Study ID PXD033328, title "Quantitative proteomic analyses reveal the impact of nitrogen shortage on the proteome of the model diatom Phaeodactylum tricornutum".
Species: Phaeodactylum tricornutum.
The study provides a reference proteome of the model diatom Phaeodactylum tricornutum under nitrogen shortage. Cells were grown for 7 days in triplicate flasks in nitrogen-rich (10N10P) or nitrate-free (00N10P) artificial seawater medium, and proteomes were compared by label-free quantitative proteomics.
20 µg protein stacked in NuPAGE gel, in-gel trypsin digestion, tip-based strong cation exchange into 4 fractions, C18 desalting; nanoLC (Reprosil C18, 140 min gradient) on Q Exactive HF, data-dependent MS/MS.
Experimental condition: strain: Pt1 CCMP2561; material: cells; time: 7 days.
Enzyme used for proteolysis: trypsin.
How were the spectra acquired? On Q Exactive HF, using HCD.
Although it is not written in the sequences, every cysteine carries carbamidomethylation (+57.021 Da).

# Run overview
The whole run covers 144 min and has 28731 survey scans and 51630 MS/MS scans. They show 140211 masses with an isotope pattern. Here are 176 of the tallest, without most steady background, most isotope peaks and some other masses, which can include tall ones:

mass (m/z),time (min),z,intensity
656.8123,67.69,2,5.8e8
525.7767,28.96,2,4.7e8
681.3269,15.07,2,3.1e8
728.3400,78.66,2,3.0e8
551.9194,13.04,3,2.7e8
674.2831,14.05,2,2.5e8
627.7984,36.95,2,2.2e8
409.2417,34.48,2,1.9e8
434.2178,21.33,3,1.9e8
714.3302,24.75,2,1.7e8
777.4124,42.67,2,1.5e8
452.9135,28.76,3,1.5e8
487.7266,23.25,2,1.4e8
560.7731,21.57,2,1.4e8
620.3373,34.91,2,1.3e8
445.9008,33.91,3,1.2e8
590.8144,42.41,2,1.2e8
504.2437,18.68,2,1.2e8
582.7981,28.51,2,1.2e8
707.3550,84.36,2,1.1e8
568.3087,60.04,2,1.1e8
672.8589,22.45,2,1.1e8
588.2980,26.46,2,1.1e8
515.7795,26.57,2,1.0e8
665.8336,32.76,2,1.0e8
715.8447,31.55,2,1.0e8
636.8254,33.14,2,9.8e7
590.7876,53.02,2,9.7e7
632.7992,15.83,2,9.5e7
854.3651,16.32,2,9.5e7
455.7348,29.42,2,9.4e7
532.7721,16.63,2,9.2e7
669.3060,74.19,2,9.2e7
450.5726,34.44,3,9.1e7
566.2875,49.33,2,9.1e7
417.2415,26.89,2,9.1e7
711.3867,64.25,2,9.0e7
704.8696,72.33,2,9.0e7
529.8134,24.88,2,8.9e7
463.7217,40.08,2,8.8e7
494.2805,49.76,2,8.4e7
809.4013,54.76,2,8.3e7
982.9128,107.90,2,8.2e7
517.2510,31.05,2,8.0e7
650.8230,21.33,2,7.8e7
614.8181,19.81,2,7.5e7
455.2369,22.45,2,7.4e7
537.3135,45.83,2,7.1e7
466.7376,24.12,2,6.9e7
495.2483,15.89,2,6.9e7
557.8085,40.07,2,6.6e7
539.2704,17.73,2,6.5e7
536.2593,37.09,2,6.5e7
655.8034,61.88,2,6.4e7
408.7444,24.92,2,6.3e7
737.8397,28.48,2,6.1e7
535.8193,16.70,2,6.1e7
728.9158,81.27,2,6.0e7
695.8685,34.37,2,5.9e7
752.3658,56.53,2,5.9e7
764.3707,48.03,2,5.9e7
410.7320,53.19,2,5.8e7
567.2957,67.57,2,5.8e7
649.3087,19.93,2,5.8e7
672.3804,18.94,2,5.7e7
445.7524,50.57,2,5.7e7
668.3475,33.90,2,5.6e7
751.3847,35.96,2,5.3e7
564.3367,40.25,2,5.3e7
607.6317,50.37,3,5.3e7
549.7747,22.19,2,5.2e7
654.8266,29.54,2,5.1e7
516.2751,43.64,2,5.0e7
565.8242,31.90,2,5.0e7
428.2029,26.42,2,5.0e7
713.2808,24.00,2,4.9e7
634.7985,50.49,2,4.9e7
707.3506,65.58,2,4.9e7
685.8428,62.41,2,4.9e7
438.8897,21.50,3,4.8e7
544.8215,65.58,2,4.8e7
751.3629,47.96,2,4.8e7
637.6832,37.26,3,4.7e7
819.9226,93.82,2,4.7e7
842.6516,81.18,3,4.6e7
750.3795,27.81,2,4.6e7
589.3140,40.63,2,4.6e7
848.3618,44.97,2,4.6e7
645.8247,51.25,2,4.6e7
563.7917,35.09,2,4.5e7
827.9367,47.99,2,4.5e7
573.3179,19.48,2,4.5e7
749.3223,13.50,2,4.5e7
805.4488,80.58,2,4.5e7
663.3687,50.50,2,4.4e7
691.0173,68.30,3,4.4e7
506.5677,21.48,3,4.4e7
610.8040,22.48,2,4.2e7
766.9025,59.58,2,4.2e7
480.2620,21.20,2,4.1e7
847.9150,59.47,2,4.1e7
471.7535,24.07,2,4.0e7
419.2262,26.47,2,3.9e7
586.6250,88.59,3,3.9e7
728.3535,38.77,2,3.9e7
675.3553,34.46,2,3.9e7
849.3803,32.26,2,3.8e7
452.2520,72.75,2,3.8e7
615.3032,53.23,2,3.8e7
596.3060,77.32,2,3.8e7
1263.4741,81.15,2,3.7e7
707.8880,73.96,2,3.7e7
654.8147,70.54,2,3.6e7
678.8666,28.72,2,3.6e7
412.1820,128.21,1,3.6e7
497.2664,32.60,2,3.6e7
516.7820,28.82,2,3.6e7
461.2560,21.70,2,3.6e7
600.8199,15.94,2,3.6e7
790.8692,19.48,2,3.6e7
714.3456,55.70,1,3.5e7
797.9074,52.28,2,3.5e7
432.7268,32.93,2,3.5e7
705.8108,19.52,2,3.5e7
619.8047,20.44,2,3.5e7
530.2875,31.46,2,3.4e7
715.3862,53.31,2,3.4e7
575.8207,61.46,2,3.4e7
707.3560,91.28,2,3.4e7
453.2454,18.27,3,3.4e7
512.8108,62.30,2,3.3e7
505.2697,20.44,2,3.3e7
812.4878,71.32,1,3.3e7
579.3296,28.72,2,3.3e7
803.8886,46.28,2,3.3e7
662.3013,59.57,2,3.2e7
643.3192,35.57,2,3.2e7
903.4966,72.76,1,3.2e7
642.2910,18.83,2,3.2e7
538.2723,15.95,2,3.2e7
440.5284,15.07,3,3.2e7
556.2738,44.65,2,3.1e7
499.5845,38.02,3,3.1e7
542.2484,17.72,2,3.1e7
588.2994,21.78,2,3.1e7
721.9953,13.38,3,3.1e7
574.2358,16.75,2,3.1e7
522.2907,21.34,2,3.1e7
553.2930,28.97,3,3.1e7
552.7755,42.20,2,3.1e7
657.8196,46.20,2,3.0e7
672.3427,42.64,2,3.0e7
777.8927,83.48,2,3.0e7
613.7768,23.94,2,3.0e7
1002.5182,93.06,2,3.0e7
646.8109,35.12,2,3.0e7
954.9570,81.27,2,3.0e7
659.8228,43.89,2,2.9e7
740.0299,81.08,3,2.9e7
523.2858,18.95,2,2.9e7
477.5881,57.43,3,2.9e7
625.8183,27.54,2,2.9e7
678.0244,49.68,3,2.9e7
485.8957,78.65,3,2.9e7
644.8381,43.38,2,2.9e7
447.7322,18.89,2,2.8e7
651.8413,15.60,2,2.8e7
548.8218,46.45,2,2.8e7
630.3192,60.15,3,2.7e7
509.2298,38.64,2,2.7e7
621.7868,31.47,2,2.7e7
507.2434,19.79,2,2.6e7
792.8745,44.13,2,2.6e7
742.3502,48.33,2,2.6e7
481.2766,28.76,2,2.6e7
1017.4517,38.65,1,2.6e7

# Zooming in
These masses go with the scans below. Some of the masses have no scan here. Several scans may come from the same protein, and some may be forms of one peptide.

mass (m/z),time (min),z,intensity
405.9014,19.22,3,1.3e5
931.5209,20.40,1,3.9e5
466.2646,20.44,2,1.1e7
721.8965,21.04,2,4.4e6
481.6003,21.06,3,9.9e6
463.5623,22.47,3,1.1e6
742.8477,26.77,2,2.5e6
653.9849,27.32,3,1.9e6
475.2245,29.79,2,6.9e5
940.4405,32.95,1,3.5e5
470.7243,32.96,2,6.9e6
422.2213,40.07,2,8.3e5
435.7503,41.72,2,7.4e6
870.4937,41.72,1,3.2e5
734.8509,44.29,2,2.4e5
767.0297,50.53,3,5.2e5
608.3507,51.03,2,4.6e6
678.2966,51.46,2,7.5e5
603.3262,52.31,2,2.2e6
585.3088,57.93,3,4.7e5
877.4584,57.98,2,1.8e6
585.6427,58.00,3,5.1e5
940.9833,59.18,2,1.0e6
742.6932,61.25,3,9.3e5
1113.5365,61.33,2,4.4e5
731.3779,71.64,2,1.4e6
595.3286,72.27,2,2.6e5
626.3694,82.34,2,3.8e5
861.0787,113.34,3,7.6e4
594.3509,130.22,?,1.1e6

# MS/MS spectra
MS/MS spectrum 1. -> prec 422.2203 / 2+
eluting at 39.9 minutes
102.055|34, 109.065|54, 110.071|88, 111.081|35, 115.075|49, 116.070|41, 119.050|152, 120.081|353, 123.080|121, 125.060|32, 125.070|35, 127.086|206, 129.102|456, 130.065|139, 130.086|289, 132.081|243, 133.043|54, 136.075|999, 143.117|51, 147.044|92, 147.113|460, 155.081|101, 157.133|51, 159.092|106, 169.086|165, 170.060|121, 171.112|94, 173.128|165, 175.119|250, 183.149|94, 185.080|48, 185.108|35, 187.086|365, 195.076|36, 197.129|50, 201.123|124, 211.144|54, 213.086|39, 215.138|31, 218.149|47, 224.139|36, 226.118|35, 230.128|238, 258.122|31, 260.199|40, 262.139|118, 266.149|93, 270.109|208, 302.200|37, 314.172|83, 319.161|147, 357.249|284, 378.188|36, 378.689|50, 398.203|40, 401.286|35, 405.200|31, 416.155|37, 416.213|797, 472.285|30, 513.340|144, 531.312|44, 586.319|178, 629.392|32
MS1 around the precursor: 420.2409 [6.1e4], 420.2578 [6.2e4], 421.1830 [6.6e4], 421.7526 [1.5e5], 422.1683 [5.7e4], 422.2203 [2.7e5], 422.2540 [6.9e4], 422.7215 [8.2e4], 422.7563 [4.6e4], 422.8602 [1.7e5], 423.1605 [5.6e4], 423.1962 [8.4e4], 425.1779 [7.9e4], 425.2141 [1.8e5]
Annotated peaks: 147.113: y1 +K, 262.139: y2 +D, 319.161: y3 +G, 416.213: y4 +P, 586.319: y6 +GL, 258.122: b2 +AW, 129.102: y1-18, 130.086: y1-17, 398.203: y4-18, 378.188: y7-17(2+), 230.128: a2, 270.109: internal PGD, 159.092: imm W
Likeliest peptide: AWGLPGDK
Confidence: 98%
Other contenders: n/a
From: transketolase (PHATRDRAFT_29260, B7G5R3)

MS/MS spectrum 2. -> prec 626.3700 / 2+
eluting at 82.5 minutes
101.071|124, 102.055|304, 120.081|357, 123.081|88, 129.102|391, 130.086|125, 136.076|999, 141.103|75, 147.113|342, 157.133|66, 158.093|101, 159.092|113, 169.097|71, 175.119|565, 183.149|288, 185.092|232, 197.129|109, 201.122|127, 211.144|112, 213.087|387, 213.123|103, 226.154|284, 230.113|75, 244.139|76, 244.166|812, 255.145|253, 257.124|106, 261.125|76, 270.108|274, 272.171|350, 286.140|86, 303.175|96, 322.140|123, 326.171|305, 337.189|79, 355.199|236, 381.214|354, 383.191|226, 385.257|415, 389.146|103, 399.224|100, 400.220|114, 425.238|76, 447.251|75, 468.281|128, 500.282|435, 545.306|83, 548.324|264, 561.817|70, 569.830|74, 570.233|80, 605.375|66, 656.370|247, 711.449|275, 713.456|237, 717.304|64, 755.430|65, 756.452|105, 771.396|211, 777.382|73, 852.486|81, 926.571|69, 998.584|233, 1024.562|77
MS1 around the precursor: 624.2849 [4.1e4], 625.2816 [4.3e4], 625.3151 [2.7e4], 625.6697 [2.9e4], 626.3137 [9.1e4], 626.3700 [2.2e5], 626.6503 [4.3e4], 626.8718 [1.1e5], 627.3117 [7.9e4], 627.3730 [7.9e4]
Annotated peaks: 147.113: y1 +K, 244.166: y2 +P, 756.452: y6, 926.571: y8 +GL, 569.830: y10(2+) +PD, 211.144: b2 +LP, 326.171: b3 +D, 383.191: b4 +G, 129.102: y1-18, 130.086: y1-17, 226.154: y2-18, 1024.562: y9-17, 183.149: a2, 355.199: a4
Likeliest peptide: LPDGLLDK[Carbamyl]LPK
Confidence: 85%
Other contenders: other, probability 15%
From: transketolase (PHATRDRAFT_29260, B7G5R3)

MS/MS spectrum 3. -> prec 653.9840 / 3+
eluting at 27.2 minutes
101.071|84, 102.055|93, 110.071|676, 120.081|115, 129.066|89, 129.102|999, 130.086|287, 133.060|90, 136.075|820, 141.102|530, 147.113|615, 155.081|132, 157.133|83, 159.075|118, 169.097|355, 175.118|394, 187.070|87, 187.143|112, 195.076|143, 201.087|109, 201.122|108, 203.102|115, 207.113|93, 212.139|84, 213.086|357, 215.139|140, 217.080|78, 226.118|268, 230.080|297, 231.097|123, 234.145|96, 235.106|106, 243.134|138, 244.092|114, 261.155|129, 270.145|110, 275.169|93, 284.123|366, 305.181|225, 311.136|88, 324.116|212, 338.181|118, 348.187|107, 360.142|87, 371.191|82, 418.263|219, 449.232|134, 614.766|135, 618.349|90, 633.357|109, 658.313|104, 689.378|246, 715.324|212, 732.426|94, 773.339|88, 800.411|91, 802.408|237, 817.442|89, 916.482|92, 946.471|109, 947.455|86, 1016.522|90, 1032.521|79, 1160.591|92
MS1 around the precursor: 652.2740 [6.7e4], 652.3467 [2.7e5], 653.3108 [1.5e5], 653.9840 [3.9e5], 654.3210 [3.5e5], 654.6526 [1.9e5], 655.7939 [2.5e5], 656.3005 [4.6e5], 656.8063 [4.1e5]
Annotated peaks: 147.113: y1 +K, 261.155: y2 +N, 348.187: y3 +S, 449.232: y4 +T, 633.357: y6 +AL, 732.426: y7 +V, 1160.591: y11, 169.097: b2 +PA, 284.123: b3 +D, 614.766: b12(2+), 129.102: y1-18, 130.086: y1-17, 141.102: a2, 102.055: imm E, 110.071: imm H, 136.075: imm Y
Likeliest peptide: PADTNETAGAYHVALTSNK
Confidence: 99%
Other contenders: n/a
From: transketolase (PHATRDRAFT_29260, B7G5R3)

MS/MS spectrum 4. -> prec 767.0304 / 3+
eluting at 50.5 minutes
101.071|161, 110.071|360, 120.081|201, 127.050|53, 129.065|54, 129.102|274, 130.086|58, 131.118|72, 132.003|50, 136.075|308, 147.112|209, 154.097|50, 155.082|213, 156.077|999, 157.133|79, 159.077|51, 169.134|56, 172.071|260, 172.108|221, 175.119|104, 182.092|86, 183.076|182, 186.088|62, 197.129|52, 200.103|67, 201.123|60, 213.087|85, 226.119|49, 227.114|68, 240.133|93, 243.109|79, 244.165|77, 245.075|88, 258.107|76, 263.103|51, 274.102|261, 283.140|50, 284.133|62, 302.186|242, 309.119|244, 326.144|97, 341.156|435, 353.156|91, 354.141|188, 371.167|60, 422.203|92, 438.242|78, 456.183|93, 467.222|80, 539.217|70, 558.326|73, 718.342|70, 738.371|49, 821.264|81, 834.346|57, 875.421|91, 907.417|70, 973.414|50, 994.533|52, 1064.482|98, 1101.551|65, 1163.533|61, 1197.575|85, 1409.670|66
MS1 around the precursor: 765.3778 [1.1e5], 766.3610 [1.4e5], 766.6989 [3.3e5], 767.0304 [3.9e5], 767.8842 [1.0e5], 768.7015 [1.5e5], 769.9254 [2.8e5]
Annotated peaks: 156.077: y1 +H, 227.114: y2 +A, 284.133: y3 +G, 341.156: y4 +G, 456.183: y5 +N[Deamidated], 907.417: y17(2+), 200.103: b2 +QA, 371.167: b4 +GN, 539.217: y6-64, 875.421: y17-64(2+), 182.092: b2-18, 183.076: b2-17, 353.156: b4-18, 354.141: b4-17, 467.222: b5-17, 101.071: a1, 172.108: a2, 129.065: internal AG, 159.077: internal SA, 169.134: internal PV-28, 172.071: internal GN, 186.088: internal GGA, 197.129: internal PV, 213.087: internal PD, 243.109: internal AGN, 110.071: imm H, 120.081: imm F
Likeliest peptide: QAGNIPDLNNRPVFSAM[Oxidation]N[Deamidated]GGAH selected as M+2
Confidence: 85%
Other contenders: other, probability 15%
From: transketolase (PHATRDRAFT_29260, B7G5R3)

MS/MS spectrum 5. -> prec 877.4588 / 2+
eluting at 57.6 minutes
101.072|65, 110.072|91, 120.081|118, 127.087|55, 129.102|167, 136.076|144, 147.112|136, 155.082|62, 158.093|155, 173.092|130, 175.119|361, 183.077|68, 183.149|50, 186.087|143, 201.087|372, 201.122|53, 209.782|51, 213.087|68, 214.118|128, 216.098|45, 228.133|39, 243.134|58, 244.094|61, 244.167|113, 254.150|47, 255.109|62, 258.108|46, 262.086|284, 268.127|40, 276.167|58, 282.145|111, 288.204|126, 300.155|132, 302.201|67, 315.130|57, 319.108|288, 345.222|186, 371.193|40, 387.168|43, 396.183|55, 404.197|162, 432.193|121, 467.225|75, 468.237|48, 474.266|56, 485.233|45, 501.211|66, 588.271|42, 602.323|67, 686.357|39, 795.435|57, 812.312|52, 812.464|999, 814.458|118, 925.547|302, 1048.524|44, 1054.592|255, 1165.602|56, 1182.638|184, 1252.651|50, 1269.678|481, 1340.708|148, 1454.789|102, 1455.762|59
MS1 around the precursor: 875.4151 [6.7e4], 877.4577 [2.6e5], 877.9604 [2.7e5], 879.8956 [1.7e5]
Annotated peaks: 175.119: y1 +R, 288.204: y2 +L, 345.222: y3 +G, 474.266: y4 +E, 602.323: y5 +Q, 812.464: y7 +PL, 925.547: y8 +L, 1054.592: y9 +E, 1182.638: y10 +Q, 1269.678: y11 +S, 1340.708: y12 +A, 201.087: b2 +EA, 300.155: b3 +V, 485.233: b5 +NA, 158.093: y1-17, 795.435: y7-17, 1165.602: y10-17, 1252.651: y11-17, 183.077: b2-18, 282.145: b3-18, 396.183: b4-18, 467.225: b5-18, 173.092: a2, 186.087: internal NA, 214.118: internal VN, 216.098: internal SQ, 243.134: internal EL, 258.108: internal QE, 315.130: internal QEG, 371.193: internal QEL, 101.072: imm Q
Likeliest peptide: EAVNASQELPLQEGLR
Confidence: 99%
Other contenders: n/a
From: Probable enoyl-CoA hydratase, mitochondrial (PHATRDRAFT_55192, B7GE26)

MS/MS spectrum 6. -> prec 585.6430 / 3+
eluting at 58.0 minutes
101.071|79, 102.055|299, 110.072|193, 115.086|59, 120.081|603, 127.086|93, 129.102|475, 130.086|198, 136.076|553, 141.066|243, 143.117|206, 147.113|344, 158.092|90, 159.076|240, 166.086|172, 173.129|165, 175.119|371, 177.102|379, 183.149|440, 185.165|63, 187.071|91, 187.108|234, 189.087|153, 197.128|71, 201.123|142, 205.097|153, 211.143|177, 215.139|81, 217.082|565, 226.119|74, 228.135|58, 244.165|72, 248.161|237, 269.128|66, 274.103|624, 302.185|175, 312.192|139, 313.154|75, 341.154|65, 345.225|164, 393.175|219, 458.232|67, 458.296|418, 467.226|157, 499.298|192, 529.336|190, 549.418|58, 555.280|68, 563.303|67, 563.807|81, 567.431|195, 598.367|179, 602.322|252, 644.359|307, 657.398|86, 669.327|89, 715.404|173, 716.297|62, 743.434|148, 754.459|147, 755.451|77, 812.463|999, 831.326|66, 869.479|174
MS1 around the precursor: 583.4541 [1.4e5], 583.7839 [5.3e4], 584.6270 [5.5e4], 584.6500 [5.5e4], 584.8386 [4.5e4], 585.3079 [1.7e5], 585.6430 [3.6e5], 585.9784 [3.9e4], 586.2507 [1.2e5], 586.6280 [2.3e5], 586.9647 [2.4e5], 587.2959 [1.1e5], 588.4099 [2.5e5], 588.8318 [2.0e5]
Annotated peaks: 175.119: y1 +R, 345.225: y3 +GL, 602.322: y5 +QE, 715.404: y6 +L, 812.463: y7 +P, 158.092: y1-17, 467.226: b5-18, 102.055: a1, 101.071: imm Q
Likeliest peptide: EAVNASQELPLQEGLR selected as M+1
Confidence: 85%
Other contenders: other, probability 15%
From: Probable enoyl-CoA hydratase, mitochondrial (PHATRDRAFT_55192, B7GE26)

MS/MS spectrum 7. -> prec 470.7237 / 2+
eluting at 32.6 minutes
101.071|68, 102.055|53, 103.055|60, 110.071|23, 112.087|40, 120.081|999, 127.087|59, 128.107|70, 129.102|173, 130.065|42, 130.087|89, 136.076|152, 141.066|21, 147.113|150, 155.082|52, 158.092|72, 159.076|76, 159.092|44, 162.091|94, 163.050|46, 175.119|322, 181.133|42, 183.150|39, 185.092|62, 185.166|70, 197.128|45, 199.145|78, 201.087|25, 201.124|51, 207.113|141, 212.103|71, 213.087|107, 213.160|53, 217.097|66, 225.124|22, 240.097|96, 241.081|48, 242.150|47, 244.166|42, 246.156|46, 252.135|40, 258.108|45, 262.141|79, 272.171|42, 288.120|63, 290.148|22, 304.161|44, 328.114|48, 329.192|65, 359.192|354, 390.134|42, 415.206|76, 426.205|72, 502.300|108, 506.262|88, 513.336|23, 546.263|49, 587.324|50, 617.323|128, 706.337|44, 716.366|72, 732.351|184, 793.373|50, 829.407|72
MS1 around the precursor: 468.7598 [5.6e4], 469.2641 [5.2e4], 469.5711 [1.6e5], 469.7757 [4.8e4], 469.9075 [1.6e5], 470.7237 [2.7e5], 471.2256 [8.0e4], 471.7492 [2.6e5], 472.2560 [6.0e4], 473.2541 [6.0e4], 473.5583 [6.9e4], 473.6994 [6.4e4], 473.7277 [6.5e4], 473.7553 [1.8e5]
Annotated peaks: 147.113: y1 +K, 262.141: y2 +D, 359.192: y3 +P, 506.262: y4 +F, 706.337: y6 +AE, 793.373: y7 +S, 129.102: y1-18, 130.087: y1-17, 217.097: b2-18, 207.113: a2, 288.120: internal SAE, 102.055: imm E, 120.081: imm F
Likeliest peptide: FSAEFPDK
Confidence: 99%
Other contenders: n/a
From: transketolase (PHATRDRAFT_29260, B7G5R3)

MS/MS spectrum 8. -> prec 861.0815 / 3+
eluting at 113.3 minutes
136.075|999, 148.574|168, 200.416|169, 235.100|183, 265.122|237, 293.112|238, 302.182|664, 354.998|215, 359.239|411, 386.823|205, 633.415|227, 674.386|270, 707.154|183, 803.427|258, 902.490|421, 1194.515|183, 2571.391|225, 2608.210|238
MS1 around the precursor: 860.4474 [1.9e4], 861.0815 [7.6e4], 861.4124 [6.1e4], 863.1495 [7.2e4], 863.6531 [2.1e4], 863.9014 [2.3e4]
Annotated peaks: 359.239: y3 +ALR, 674.386: y6 +SLD, 803.427: y7 +E, 902.490: y8 +V, 293.112: b2 +YE, 265.122: a2, 136.075: imm Y
Likeliest peptide: YEAYGWHTQTVDEVVESLDALR
Confidence: 60%
Other contenders: other, probability 40%
From: transketolase (PHATRDRAFT_29260, B7G5R3), if the peptide is right

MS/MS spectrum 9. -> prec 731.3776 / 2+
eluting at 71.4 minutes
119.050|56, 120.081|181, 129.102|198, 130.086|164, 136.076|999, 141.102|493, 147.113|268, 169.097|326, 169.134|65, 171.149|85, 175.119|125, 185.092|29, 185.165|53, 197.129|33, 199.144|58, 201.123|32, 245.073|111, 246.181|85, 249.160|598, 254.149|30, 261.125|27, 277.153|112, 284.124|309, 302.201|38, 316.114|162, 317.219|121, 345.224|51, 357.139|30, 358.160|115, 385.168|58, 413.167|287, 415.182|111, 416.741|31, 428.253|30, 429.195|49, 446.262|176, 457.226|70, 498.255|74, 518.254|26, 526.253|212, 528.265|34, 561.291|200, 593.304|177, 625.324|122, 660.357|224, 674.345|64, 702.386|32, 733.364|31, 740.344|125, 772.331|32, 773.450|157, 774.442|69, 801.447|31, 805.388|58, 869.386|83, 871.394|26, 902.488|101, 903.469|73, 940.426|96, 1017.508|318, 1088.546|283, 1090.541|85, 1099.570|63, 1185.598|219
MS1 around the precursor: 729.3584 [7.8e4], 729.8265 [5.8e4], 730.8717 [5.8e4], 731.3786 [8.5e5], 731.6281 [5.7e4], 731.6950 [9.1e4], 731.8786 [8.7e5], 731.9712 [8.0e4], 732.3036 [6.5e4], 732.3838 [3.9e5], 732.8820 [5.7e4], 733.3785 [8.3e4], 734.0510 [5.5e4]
Annotated peaks: 147.113: y1 +K, 246.181: y2 +V, 317.219: y3 +A, 446.262: y4 +E, 561.291: y5 +D, 660.357: y6 +V, 773.450: y7 +L, 902.488: y8 +E, 1017.508: y9 +D, 1088.546: y10 +A, 1185.598: y11 +P, 593.304: y11(2+), 277.153: b2 +IY, 129.102: y1-18, 130.086: y1-17, 428.253: y4-18, 249.160: a2, 141.102: internal PA-28, 169.097: internal PA, 261.125: internal YP, 284.124: internal PAD, 316.114: internal ADE, 358.160: internal DEL, 413.167: internal PADE, 415.182: internal VDEA, 429.195: internal ADEL, 457.226: internal DELV, 526.253: internal PADEL, 625.324: internal PADELV, 136.076: imm Y
Likeliest peptide: IYPADELVDEAVK
Confidence: 99%
Other contenders: n/a
From: Probable enoyl-CoA hydratase, mitochondrial (PHATRDRAFT_55192, B7GE26)

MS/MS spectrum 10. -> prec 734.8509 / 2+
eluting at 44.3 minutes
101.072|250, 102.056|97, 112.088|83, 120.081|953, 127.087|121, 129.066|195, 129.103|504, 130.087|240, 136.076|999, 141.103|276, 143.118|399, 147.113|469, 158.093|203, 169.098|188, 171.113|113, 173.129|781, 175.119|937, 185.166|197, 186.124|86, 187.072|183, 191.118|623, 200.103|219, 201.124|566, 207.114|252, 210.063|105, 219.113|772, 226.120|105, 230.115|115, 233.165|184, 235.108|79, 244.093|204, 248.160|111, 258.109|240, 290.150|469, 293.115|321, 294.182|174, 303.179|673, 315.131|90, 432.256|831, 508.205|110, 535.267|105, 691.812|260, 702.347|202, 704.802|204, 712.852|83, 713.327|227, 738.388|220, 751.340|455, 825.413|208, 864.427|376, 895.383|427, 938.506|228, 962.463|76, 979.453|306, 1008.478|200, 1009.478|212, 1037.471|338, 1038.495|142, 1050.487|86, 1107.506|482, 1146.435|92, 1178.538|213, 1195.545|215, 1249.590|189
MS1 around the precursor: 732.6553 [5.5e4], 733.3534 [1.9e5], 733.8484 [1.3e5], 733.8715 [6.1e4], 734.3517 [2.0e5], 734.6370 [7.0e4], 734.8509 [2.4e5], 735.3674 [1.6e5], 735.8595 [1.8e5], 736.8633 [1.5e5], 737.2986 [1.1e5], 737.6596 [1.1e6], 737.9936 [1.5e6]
Annotated peaks: 175.119: y1 +R, 535.267: y4 +MQT, 751.340: y6 +SE, 864.427: y7 +I, 979.453: y8 +D, 1050.487: y9 +A, 1107.506: y10 +G, 1178.538: y11 +A, 1249.590: y12 +A, 219.113: b2 +AF, 290.150: b3 +A, 158.093: y1-17, 191.118: a2, 200.103: internal AAG, 244.093: internal GAD, 315.131: internal AGAD, 101.072: imm Q, 102.056: imm E, 112.088: imm R-17, 120.081: imm F
Likeliest peptide: AFAAGADISEMQTR selected as M+1
Confidence: 99%
Other contenders: n/a
From: Probable enoyl-CoA hydratase, mitochondrial (PHATRDRAFT_55192, B7GE26)

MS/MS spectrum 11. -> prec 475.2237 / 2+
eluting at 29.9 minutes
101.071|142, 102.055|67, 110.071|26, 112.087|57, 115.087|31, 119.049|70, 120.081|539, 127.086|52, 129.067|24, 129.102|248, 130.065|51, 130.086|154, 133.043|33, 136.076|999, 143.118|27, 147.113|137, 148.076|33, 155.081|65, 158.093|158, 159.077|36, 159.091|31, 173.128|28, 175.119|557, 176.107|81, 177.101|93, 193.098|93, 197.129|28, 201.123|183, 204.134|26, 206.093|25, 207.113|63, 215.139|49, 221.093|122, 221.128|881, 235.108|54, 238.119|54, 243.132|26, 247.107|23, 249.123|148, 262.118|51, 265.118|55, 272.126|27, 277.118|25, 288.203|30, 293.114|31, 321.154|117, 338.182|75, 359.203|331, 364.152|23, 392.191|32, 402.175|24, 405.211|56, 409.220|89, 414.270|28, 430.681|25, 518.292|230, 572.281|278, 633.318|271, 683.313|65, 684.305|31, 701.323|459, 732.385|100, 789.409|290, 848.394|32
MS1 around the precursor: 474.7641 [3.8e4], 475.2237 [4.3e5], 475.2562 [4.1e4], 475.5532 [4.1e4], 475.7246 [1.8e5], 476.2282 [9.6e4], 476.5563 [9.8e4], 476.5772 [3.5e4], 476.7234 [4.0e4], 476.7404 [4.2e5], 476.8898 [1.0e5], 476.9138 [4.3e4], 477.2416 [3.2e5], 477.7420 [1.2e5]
Annotated peaks: 175.119: y1 +R, 338.182: y2 +Y, 409.220: y3 +A, 572.281: y4 +Y, 701.323: y5 +E, 848.394: y6 +F, 249.123: b2 +TF, 158.093: y1-17, 321.154: y2-17, 392.191: y3-17, 683.313: y5-18, 684.305: y5-17, 221.128: a2, 207.113: internal YA-28, 235.108: internal YA, 265.118: internal EY-28, 277.118: internal FE, 293.114: internal EY, 364.152: internal EYA, 102.055: imm E, 112.087: imm R-17, 120.081: imm F, 136.076: imm Y
Likeliest peptide: TFEYAYR
Confidence: 99%
Other contenders: n/a
From: Probable enoyl-CoA hydratase, mitochondrial (PHATRDRAFT_55192, B7GE26)

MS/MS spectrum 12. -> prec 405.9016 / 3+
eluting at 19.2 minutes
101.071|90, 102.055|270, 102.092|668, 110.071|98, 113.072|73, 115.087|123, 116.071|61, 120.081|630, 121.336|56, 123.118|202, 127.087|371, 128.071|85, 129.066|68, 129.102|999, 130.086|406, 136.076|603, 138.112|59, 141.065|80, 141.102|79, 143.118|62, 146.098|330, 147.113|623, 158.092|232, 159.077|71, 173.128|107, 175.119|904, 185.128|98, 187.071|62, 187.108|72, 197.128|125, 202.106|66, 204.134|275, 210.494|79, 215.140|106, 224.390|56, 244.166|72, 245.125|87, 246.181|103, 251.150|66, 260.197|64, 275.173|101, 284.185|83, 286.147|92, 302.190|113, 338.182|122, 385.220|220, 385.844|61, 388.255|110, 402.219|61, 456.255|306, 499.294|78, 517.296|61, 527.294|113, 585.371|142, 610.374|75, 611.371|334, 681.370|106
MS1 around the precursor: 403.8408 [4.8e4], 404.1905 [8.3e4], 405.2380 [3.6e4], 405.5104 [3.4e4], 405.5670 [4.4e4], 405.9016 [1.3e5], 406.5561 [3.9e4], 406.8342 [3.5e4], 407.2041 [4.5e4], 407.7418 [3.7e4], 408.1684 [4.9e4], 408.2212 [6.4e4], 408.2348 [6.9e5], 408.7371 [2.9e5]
Annotated peaks: 147.113: y1 +K, 204.134: y2 +G, 275.173: y3 +A, 388.255: y4 +L, 517.296: y5 +E, 185.128: b2 +AL, 499.294: b5 +QVS, 129.102: y1-18, 130.086: y1-17, 187.108: y2-17, 101.071: imm Q, 102.055: imm E
Likeliest peptide: ALQVSSIELAGK
Confidence: 99%
Other contenders: n/a
From: transketolase (PHATRDRAFT_29260, B7G5R3)

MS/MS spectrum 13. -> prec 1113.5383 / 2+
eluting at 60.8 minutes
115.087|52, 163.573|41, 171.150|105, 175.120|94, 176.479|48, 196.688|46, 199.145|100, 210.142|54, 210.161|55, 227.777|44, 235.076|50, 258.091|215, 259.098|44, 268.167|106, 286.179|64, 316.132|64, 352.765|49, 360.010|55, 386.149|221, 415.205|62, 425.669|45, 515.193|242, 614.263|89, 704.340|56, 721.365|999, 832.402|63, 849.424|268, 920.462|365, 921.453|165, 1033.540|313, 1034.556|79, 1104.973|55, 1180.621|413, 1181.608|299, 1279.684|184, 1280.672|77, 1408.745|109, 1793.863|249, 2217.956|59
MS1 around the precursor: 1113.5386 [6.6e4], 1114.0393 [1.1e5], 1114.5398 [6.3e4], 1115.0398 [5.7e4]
Annotated peaks: 175.120: y1 +R, 721.365: y6, 849.424: y7 +Q, 920.462: y8 +A, 1033.540: y9 +L, 1180.621: y10 +F, 1279.684: y11 +V, 1408.745: y12 +E, 1793.863: y15 +PCQ, 199.145: b2 +VV, 286.179: b3 +S, 704.340: y6-17, 832.402: y7-17, 268.167: b3-18, 415.205: b4-18, 171.150: a2, 235.076: internal SM[Oxidation], 258.091: internal PC, 386.149: internal PCQ, 515.193: internal PCQE, 614.263: internal PCQEV
Likeliest peptide: VVSM[Oxidation]PCQEVFLAQPASYQR
Confidence: 99%
Other contenders: n/a
From: transketolase (PHATRDRAFT_29260, B7G5R3)

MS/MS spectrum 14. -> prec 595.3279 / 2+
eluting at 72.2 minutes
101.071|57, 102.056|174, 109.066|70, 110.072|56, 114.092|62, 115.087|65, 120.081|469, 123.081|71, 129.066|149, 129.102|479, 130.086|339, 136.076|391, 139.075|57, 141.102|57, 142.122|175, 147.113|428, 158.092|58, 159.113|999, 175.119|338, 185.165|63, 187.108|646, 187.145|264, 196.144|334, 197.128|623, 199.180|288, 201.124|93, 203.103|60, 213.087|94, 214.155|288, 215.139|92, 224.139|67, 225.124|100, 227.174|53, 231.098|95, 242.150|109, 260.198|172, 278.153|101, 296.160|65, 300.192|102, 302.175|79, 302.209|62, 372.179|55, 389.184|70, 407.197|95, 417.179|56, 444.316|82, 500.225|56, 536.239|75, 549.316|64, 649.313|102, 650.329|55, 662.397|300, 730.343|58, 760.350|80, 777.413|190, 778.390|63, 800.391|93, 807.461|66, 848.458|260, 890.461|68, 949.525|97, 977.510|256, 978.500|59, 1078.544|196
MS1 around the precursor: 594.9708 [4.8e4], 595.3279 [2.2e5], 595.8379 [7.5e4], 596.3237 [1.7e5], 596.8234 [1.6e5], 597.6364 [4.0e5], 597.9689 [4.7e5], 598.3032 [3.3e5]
Annotated peaks: 147.113: y1 +K, 278.153: y2 +M, 407.197: y3 +E, 536.239: y4 +E, 890.461: y7 +IQL, 187.108: b2 +SV, 300.192: b3 +L, 129.102: y1-18, 130.086: y1-17, 389.184: y3-18, 760.350: y6-17, 159.113: a2, 372.179: internal LEE, 101.071: imm Q, 102.056: imm E
Likeliest peptide: SVLIQLEEMK
Confidence: 99%
Other contenders: n/a
From: 40S ribosomal protein S19 (PTTT1_LOCUS40327, A0A8J9X714)

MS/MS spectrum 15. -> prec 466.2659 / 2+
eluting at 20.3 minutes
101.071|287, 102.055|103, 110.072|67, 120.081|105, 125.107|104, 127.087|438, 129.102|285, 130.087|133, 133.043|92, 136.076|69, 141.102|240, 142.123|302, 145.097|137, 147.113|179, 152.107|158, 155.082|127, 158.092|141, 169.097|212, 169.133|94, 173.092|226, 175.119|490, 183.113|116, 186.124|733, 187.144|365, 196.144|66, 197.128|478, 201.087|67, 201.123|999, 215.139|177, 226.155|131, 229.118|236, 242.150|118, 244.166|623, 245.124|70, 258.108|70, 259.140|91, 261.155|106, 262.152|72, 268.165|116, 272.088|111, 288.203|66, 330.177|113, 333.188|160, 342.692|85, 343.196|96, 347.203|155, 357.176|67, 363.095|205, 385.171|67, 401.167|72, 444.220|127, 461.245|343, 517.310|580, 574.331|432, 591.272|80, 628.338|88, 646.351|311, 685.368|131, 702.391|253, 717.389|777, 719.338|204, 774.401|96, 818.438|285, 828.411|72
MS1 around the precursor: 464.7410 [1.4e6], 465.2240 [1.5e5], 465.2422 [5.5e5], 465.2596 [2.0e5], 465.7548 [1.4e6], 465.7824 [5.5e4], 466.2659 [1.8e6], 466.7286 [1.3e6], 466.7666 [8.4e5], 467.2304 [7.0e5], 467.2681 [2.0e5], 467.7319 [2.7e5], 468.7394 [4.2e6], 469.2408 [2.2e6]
Annotated peaks: 175.119: y1 +R, 347.203: y3 +AT, 517.310: y5 +GI, 646.351: y6 +E, 717.389: y7 +A, 818.438: y8 +T, 215.139: b2 +LT, 158.092: y1-17, 259.140: y2-17, 330.177: y3-17, 628.338: y6-18, 197.128: b2-18, 268.165: b3-18, 187.144: a2, 242.150: internal GIA, 258.108: internal AEG, 343.196: internal GIAT, 102.055: imm E
Likeliest peptide: LTAEGIATR
Confidence: 99%
Other contenders: n/a
From: transketolase (PHATRDRAFT_29260, B7G5R3)

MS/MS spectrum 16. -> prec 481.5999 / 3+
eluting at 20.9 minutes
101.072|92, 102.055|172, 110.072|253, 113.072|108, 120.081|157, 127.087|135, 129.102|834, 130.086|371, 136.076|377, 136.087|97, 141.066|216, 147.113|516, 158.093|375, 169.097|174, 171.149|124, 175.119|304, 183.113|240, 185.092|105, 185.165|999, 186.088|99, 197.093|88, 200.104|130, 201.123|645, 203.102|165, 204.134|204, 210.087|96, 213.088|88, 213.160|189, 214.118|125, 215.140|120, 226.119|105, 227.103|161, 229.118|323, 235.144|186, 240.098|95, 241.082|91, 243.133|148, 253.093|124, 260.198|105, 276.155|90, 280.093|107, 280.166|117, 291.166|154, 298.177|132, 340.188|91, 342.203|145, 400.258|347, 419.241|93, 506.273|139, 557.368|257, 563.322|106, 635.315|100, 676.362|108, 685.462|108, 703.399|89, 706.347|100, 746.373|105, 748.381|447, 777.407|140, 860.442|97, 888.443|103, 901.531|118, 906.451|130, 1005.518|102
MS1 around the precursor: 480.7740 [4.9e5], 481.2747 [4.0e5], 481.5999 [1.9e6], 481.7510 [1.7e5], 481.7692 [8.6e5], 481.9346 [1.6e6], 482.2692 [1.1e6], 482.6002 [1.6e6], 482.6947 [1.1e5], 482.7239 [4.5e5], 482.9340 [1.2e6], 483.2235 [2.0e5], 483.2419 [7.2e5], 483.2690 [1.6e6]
Annotated peaks: 147.113: y1 +K, 260.198: y2 +I, 557.368: y5 +PSL, 685.462: y6 +K, 901.531: y8 +TD, 186.088: b2 +NA, 129.102: y1-18, 130.086: y1-17, 158.093: a2, 101.072: imm Q, 102.055: imm E
Likeliest peptide: NAQEVTDKPSLIK
Confidence: 99%
Other contenders: n/a
From: transketolase (PHATRDRAFT_29260, B7G5R3)

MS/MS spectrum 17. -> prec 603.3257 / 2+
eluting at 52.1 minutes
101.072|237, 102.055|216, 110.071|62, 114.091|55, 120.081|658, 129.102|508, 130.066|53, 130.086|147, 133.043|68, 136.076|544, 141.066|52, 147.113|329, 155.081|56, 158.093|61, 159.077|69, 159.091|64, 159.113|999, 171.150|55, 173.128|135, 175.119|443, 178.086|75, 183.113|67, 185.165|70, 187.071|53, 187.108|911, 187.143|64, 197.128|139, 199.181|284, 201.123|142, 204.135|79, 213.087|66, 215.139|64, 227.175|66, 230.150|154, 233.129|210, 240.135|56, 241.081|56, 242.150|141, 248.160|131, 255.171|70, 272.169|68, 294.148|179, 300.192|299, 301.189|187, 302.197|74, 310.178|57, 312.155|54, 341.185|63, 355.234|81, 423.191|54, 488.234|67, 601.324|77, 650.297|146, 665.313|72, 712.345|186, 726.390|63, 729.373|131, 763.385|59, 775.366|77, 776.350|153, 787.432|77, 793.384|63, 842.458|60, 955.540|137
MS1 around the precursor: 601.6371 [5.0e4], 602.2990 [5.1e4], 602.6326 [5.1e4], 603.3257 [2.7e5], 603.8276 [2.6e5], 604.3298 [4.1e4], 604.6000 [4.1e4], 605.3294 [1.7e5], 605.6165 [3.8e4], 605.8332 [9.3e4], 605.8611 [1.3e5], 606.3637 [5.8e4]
Compared with scan 14, the neutral mass is about 16.00 Da heavier. Shared peaks include scan 14's b2, b3 and y1. Moved by the same mass: scan 14's y2 to 294.148, y3 to 423.191.
Annotated peaks: 147.113: y1 +K, 294.148: y2 +M[Oxidation], 423.191: y3 +E, 665.313: y5 +LE, 793.384: y6 +Q, 187.108: b2 +SV, 300.192: b3 +L, 129.102: y1-18, 130.086: y1-17, 230.150: y2-64, 488.234: y4-64, 729.373: y6-64, 775.366: y6-18, 776.350: y6-17, 842.458: y7-64, 955.540: y8-64, 159.113: a2, 355.234: internal LIQ, 101.072: imm Q, 102.055: imm E
Likeliest peptide: SVLIQLEEM[Oxidation]K
Confidence: 99%
Other contenders: n/a
From: 40S ribosomal protein S19 (PTTT1_LOCUS40327, A0A8J9X714)

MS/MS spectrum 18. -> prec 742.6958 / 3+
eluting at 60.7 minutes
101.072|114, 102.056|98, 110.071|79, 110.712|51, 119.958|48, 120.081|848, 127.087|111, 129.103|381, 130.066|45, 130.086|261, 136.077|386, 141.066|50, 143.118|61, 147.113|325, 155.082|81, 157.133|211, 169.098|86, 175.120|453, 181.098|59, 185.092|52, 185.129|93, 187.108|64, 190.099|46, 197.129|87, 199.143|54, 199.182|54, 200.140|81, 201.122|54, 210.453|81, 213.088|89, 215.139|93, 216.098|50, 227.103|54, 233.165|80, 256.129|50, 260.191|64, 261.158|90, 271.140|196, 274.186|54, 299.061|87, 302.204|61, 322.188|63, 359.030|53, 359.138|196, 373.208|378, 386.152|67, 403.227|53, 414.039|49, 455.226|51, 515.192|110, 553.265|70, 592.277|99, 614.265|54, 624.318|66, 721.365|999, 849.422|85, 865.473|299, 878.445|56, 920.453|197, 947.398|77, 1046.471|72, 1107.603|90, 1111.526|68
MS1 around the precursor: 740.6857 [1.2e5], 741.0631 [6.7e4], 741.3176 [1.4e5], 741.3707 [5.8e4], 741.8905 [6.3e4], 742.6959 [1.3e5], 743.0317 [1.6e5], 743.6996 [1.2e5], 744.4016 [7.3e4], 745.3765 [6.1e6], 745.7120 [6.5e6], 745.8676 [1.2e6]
The same neutral mass as scan 13, at another charge and at about the same time. Recurring here: scan 13's b2, y1, y6, y7 and y8.
Annotated peaks: 175.120: y1 +R, 553.265: y4 +SYQ, 624.318: y5 +A, 721.365: y6 +P, 849.422: y7 +Q, 920.453: y8 +A, 199.143: b2 +VV, 947.398: b8, 1046.471: b9 +V, 256.129: internal PAS, 386.152: internal PCQ, 515.192: internal PCQE, 614.265: internal PCQEV, 101.072: imm Q, 102.056: imm E, 120.081: imm F, 136.077: imm Y
Likeliest peptide: VVSM[Oxidation]PCQEVFLAQPASYQR
Confidence: 99%
Other contenders: n/a
From: transketolase (PHATRDRAFT_29260, B7G5R3)

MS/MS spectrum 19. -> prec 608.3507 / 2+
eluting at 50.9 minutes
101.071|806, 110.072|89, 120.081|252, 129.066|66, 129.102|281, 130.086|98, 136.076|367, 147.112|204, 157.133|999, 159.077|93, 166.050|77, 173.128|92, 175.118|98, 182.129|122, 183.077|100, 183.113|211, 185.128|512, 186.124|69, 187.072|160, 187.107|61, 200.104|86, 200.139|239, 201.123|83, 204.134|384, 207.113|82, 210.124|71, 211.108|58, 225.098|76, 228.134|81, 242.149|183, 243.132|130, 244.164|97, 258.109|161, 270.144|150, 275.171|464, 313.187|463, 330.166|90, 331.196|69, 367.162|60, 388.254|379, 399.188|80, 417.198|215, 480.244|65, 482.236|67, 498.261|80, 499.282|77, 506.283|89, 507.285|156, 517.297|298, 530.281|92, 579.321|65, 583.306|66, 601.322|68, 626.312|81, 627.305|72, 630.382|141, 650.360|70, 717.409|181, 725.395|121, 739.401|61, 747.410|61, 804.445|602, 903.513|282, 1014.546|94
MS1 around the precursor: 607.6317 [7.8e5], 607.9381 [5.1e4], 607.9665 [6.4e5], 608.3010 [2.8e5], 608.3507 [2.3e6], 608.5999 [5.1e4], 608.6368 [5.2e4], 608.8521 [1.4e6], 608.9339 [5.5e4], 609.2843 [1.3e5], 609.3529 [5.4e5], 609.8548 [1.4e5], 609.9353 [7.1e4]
Same neutral mass as scan 12, at another charge, but 32 min later. Recurring here: that scan's b2, b5, y1, y2, y3, y4 and y5.
Annotated peaks: 147.112: y1 +K, 204.134: y2 +G, 275.171: y3 +A, 388.254: y4 +L, 517.297: y5 +E, 630.382: y6 +I, 717.409: y7 +S, 804.445: y8 +S, 903.513: y9 +V, 185.128: b2 +AL, 313.187: b3 +Q, 499.282: b5 +VS, 129.102: y1-18, 130.086: y1-17, 186.124: y2-18, 187.107: y2-17, 1014.546: y10-17, 507.285: y10-18(2+), 157.133: a2, 129.066: internal AG, 173.128: internal SI-28, 183.113: internal SI-18, 200.139: internal QV-28, 201.123: internal SI, 228.134: internal QV, 242.149: internal LQ, 243.132: internal IE, 330.166: internal SIE, 417.198: internal SSIE, 101.071: imm Q
Likeliest peptide: ALQVSSIELAGK
Confidence: 99%
Other contenders: n/a
From: transketolase (PHATRDRAFT_29260, B7G5R3)

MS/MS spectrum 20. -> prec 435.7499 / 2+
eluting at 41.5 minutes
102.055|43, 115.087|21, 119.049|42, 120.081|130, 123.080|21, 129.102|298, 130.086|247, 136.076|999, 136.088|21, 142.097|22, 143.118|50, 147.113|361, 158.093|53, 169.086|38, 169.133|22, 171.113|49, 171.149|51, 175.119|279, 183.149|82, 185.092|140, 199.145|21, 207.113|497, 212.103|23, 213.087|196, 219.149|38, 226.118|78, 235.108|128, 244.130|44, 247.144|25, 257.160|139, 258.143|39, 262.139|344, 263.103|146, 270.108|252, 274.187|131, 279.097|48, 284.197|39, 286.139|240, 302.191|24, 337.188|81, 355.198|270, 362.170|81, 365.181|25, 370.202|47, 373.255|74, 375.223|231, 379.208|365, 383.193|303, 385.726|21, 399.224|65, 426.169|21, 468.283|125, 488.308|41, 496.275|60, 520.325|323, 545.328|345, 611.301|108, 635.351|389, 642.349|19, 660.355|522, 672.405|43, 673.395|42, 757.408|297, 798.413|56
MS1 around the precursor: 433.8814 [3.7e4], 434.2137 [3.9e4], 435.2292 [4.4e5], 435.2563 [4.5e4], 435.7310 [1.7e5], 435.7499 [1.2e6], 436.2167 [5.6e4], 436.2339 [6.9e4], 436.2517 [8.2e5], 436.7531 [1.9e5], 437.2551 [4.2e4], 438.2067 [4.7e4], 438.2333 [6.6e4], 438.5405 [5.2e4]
Relative to scan 2, this peptide measures about 381.24 Da lighter. Shared peaks include scan 2's b4 and y1. Moved by the same mass, divided by the ion's charge: scan 2's y8 to 545.328 (y5 here), y10(2+) to 379.208 (y7(2+) here).
Annotated peaks: 147.113: y1 +K, 262.139: y2 +D, 375.223: y3 +L, 488.308: y4 +L, 545.328: y5 +G, 660.355: y6 +D, 757.408: y7 +P, 379.208: y7(2+), 383.193: b4, 496.275: b5 +L, 129.102: y1-18, 130.086: y1-17, 244.130: y2-18, 642.349: y6-18, 370.202: y7-18(2+), 365.181: b4-18, 183.149: a2, 355.198: a4, 468.283: a5, 270.108: internal PDG, 284.197: internal GLL, 286.139: internal DGL, 399.224: internal DGLL, 611.301: internal PDGLLD
Likeliest peptide: LPDGLLDK
Confidence: 99%
Other contenders: n/a
From: transketolase (PHATRDRAFT_29260, B7G5R3)
Likely interfering peptide: AYDFVVR (2+, m/z 435.23): 175.119: y1, 235.108: b2, 274.187: y2, 373.255: y3, 520.325: y4, 635.351: y5, 798.413: y6

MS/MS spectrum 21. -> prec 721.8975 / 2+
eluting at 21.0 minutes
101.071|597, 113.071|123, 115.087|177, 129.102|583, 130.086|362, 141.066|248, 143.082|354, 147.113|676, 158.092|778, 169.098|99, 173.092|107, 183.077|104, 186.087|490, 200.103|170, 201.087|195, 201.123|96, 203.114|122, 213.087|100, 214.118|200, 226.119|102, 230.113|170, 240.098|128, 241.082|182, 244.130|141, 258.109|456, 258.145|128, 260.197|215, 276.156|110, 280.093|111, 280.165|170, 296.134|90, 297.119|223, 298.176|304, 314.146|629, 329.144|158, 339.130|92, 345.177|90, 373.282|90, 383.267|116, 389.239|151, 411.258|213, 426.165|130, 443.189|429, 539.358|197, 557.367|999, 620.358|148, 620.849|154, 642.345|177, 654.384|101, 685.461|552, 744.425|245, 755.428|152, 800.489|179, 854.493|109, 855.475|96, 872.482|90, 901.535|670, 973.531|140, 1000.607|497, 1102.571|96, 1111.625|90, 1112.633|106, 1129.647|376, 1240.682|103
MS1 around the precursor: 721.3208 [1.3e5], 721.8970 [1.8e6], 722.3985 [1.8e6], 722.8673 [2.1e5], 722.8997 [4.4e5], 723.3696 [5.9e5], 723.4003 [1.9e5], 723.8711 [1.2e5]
Same neutral mass as scan 16, at another charge and at about the same time. The peaks in common include that scan's b2, y1, y2, y5, y6 and y8.
Annotated peaks: 147.113: y1 +K, 260.197: y2 +I, 373.282: y3 +L, 557.367: y5 +PS, 685.461: y6 +K, 800.489: y7 +D, 901.535: y8 +T, 1000.607: y9 +V, 1129.647: y10 +E, 186.087: b2 +NA, 314.146: b3 +Q, 443.189: b4 +E, 129.102: y1-18, 130.086: y1-17, 539.358: y5-18, 1240.682: y11-17, 620.849: y11-17(2+), 296.134: b3-18, 297.119: b3-17, 426.165: b4-17, 158.092: a2, 200.103: internal AQ, 201.123: internal VT, 230.113: internal QE-28, 240.098: internal QE-18, 244.130: internal DK, 258.109: internal QE, 280.165: internal PSL-18, 298.176: internal PSL, 329.144: internal AQE, 345.177: internal TDK, 411.258: internal PSLI, 101.071: imm Q
Likeliest peptide: NAQEVTDKPSLIK
Confidence: 99%
Other contenders: n/a
From: transketolase (PHATRDRAFT_29260, B7G5R3)

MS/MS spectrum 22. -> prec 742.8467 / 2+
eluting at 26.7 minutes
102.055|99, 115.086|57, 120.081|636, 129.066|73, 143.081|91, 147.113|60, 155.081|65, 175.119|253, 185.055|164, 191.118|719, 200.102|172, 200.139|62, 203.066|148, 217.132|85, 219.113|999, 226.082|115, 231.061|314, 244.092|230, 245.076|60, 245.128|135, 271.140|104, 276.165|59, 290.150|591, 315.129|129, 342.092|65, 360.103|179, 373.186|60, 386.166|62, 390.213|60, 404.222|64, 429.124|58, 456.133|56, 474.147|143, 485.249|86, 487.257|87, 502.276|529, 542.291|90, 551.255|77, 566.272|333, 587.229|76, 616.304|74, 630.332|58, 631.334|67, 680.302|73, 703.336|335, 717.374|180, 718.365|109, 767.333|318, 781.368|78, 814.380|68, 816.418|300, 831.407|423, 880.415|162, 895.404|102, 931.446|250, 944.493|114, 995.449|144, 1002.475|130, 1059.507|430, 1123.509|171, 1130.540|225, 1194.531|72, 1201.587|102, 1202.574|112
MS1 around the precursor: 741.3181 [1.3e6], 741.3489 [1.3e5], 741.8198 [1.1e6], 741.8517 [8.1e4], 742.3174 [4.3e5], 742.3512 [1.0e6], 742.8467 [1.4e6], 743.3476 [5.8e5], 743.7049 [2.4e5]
Annotated peaks: 175.119: y1 +R, 276.165: y2 +T, 404.222: y3 +Q, 551.255: y4 +M[Oxidation], 680.302: y5 +E, 767.333: y6 +S, 880.415: y7 +I, 995.449: y8 +D, 1123.509: y10 +GA, 1194.531: y11 +A, 219.113: b2 +AF, 290.150: b3 +A, 616.304: y5-64, 703.336: y6-64, 816.418: y7-64, 931.446: y8-64, 1059.507: y10-64, 1130.540: y11-64, 191.118: a2, 200.102: internal AAG, 244.092: internal GAD, 271.140: internal AAGA, 315.129: internal AGAD, 102.055: imm E, 120.081: imm F
Likeliest peptide: AFAAGADISEM[Oxidation]QTR selected as M+1
Confidence: 99%
Other contenders: n/a
From: Probable enoyl-CoA hydratase, mitochondrial (PHATRDRAFT_55192, B7GE26)

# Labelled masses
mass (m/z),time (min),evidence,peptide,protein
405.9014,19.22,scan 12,ALQVSSIELAGK,transketolase (B7G5R3)
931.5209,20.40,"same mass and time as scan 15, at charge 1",LTAEGIATR,transketolase (B7G5R3)
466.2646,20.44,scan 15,LTAEGIATR,transketolase (B7G5R3)
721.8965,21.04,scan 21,NAQEVTDKPSLIK,transketolase (B7G5R3)
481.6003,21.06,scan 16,NAQEVTDKPSLIK,transketolase (B7G5R3)
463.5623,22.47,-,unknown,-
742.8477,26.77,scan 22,AFAAGADISEM[Oxidation]QTR selected as M+1,"Probable enoyl-CoA hydratase, mitochondrial (B7GE26)"
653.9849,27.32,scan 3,PADTNETAGAYHVALTSNK,transketolase (B7G5R3)
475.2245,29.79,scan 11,TFEYAYR,"Probable enoyl-CoA hydratase, mitochondrial (B7GE26)"
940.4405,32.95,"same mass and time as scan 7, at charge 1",FSAEFPDK,transketolase (B7G5R3)
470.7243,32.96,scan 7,FSAEFPDK,transketolase (B7G5R3)
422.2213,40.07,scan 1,AWGLPGDK,transketolase (B7G5R3)
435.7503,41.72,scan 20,LPDGLLDK,transketolase (B7G5R3)
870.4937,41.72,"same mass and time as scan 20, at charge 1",LPDGLLDK,transketolase (B7G5R3)
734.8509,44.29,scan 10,AFAAGADISEMQTR selected as M+1,"Probable enoyl-CoA hydratase, mitochondrial (B7GE26)"
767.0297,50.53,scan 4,QAGNIPDLNNRPVFSAM[Oxidation]N[Deamidated]GGAH selected as M+2,transketolase (B7G5R3)
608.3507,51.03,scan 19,ALQVSSIELAGK,transketolase (B7G5R3)
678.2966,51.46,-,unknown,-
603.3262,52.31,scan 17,SVLIQLEEM[Oxidation]K,40S ribosomal protein S19 (A0A8J9X714)
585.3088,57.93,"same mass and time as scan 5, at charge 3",EAVNASQELPLQEGLR,"Probable enoyl-CoA hydratase, mitochondrial (B7GE26)"
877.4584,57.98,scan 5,EAVNASQELPLQEGLR,"Probable enoyl-CoA hydratase, mitochondrial (B7GE26)"
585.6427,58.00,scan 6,EAVNASQELPLQEGLR selected as M+1,"Probable enoyl-CoA hydratase, mitochondrial (B7GE26)"
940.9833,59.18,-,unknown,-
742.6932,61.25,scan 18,VVSM[Oxidation]PCQEVFLAQPASYQR,transketolase (B7G5R3)
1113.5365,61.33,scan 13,VVSM[Oxidation]PCQEVFLAQPASYQR,transketolase (B7G5R3)
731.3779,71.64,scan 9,IYPADELVDEAVK,"Probable enoyl-CoA hydratase, mitochondrial (B7GE26)"
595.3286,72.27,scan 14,SVLIQLEEMK,40S ribosomal protein S19 (A0A8J9X714)
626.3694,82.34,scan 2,LPDGLLDK[Carbamyl]LPK,transketolase (B7G5R3)
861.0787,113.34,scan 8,YEAYGWHTQTVDEVVESLDALR (uncertain),"transketolase (B7G5R3), if the peptide is right"
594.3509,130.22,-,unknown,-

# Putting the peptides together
- Scans 1, 2, 3, 4, 7, 12, 13, 15, 16, 18, 19, 20 and 21: 10 peptides of transketolase (PHATRDRAFT_29260, B7G5R3). These scans cover residues 232-244, 278-285, 318-325, 337-347, 495-513, 527-538, 570-597 and 663-684 of its 684 residues. Scan 8 may belong here too.
- Scans 5, 6, 9, 10, 11 and 22: 4 peptides of Probable enoyl-CoA hydratase, mitochondrial (PHATRDRAFT_55192, B7GE26). These scans cover residues 72-92, 191-203 and 221-236 of its 269 residues.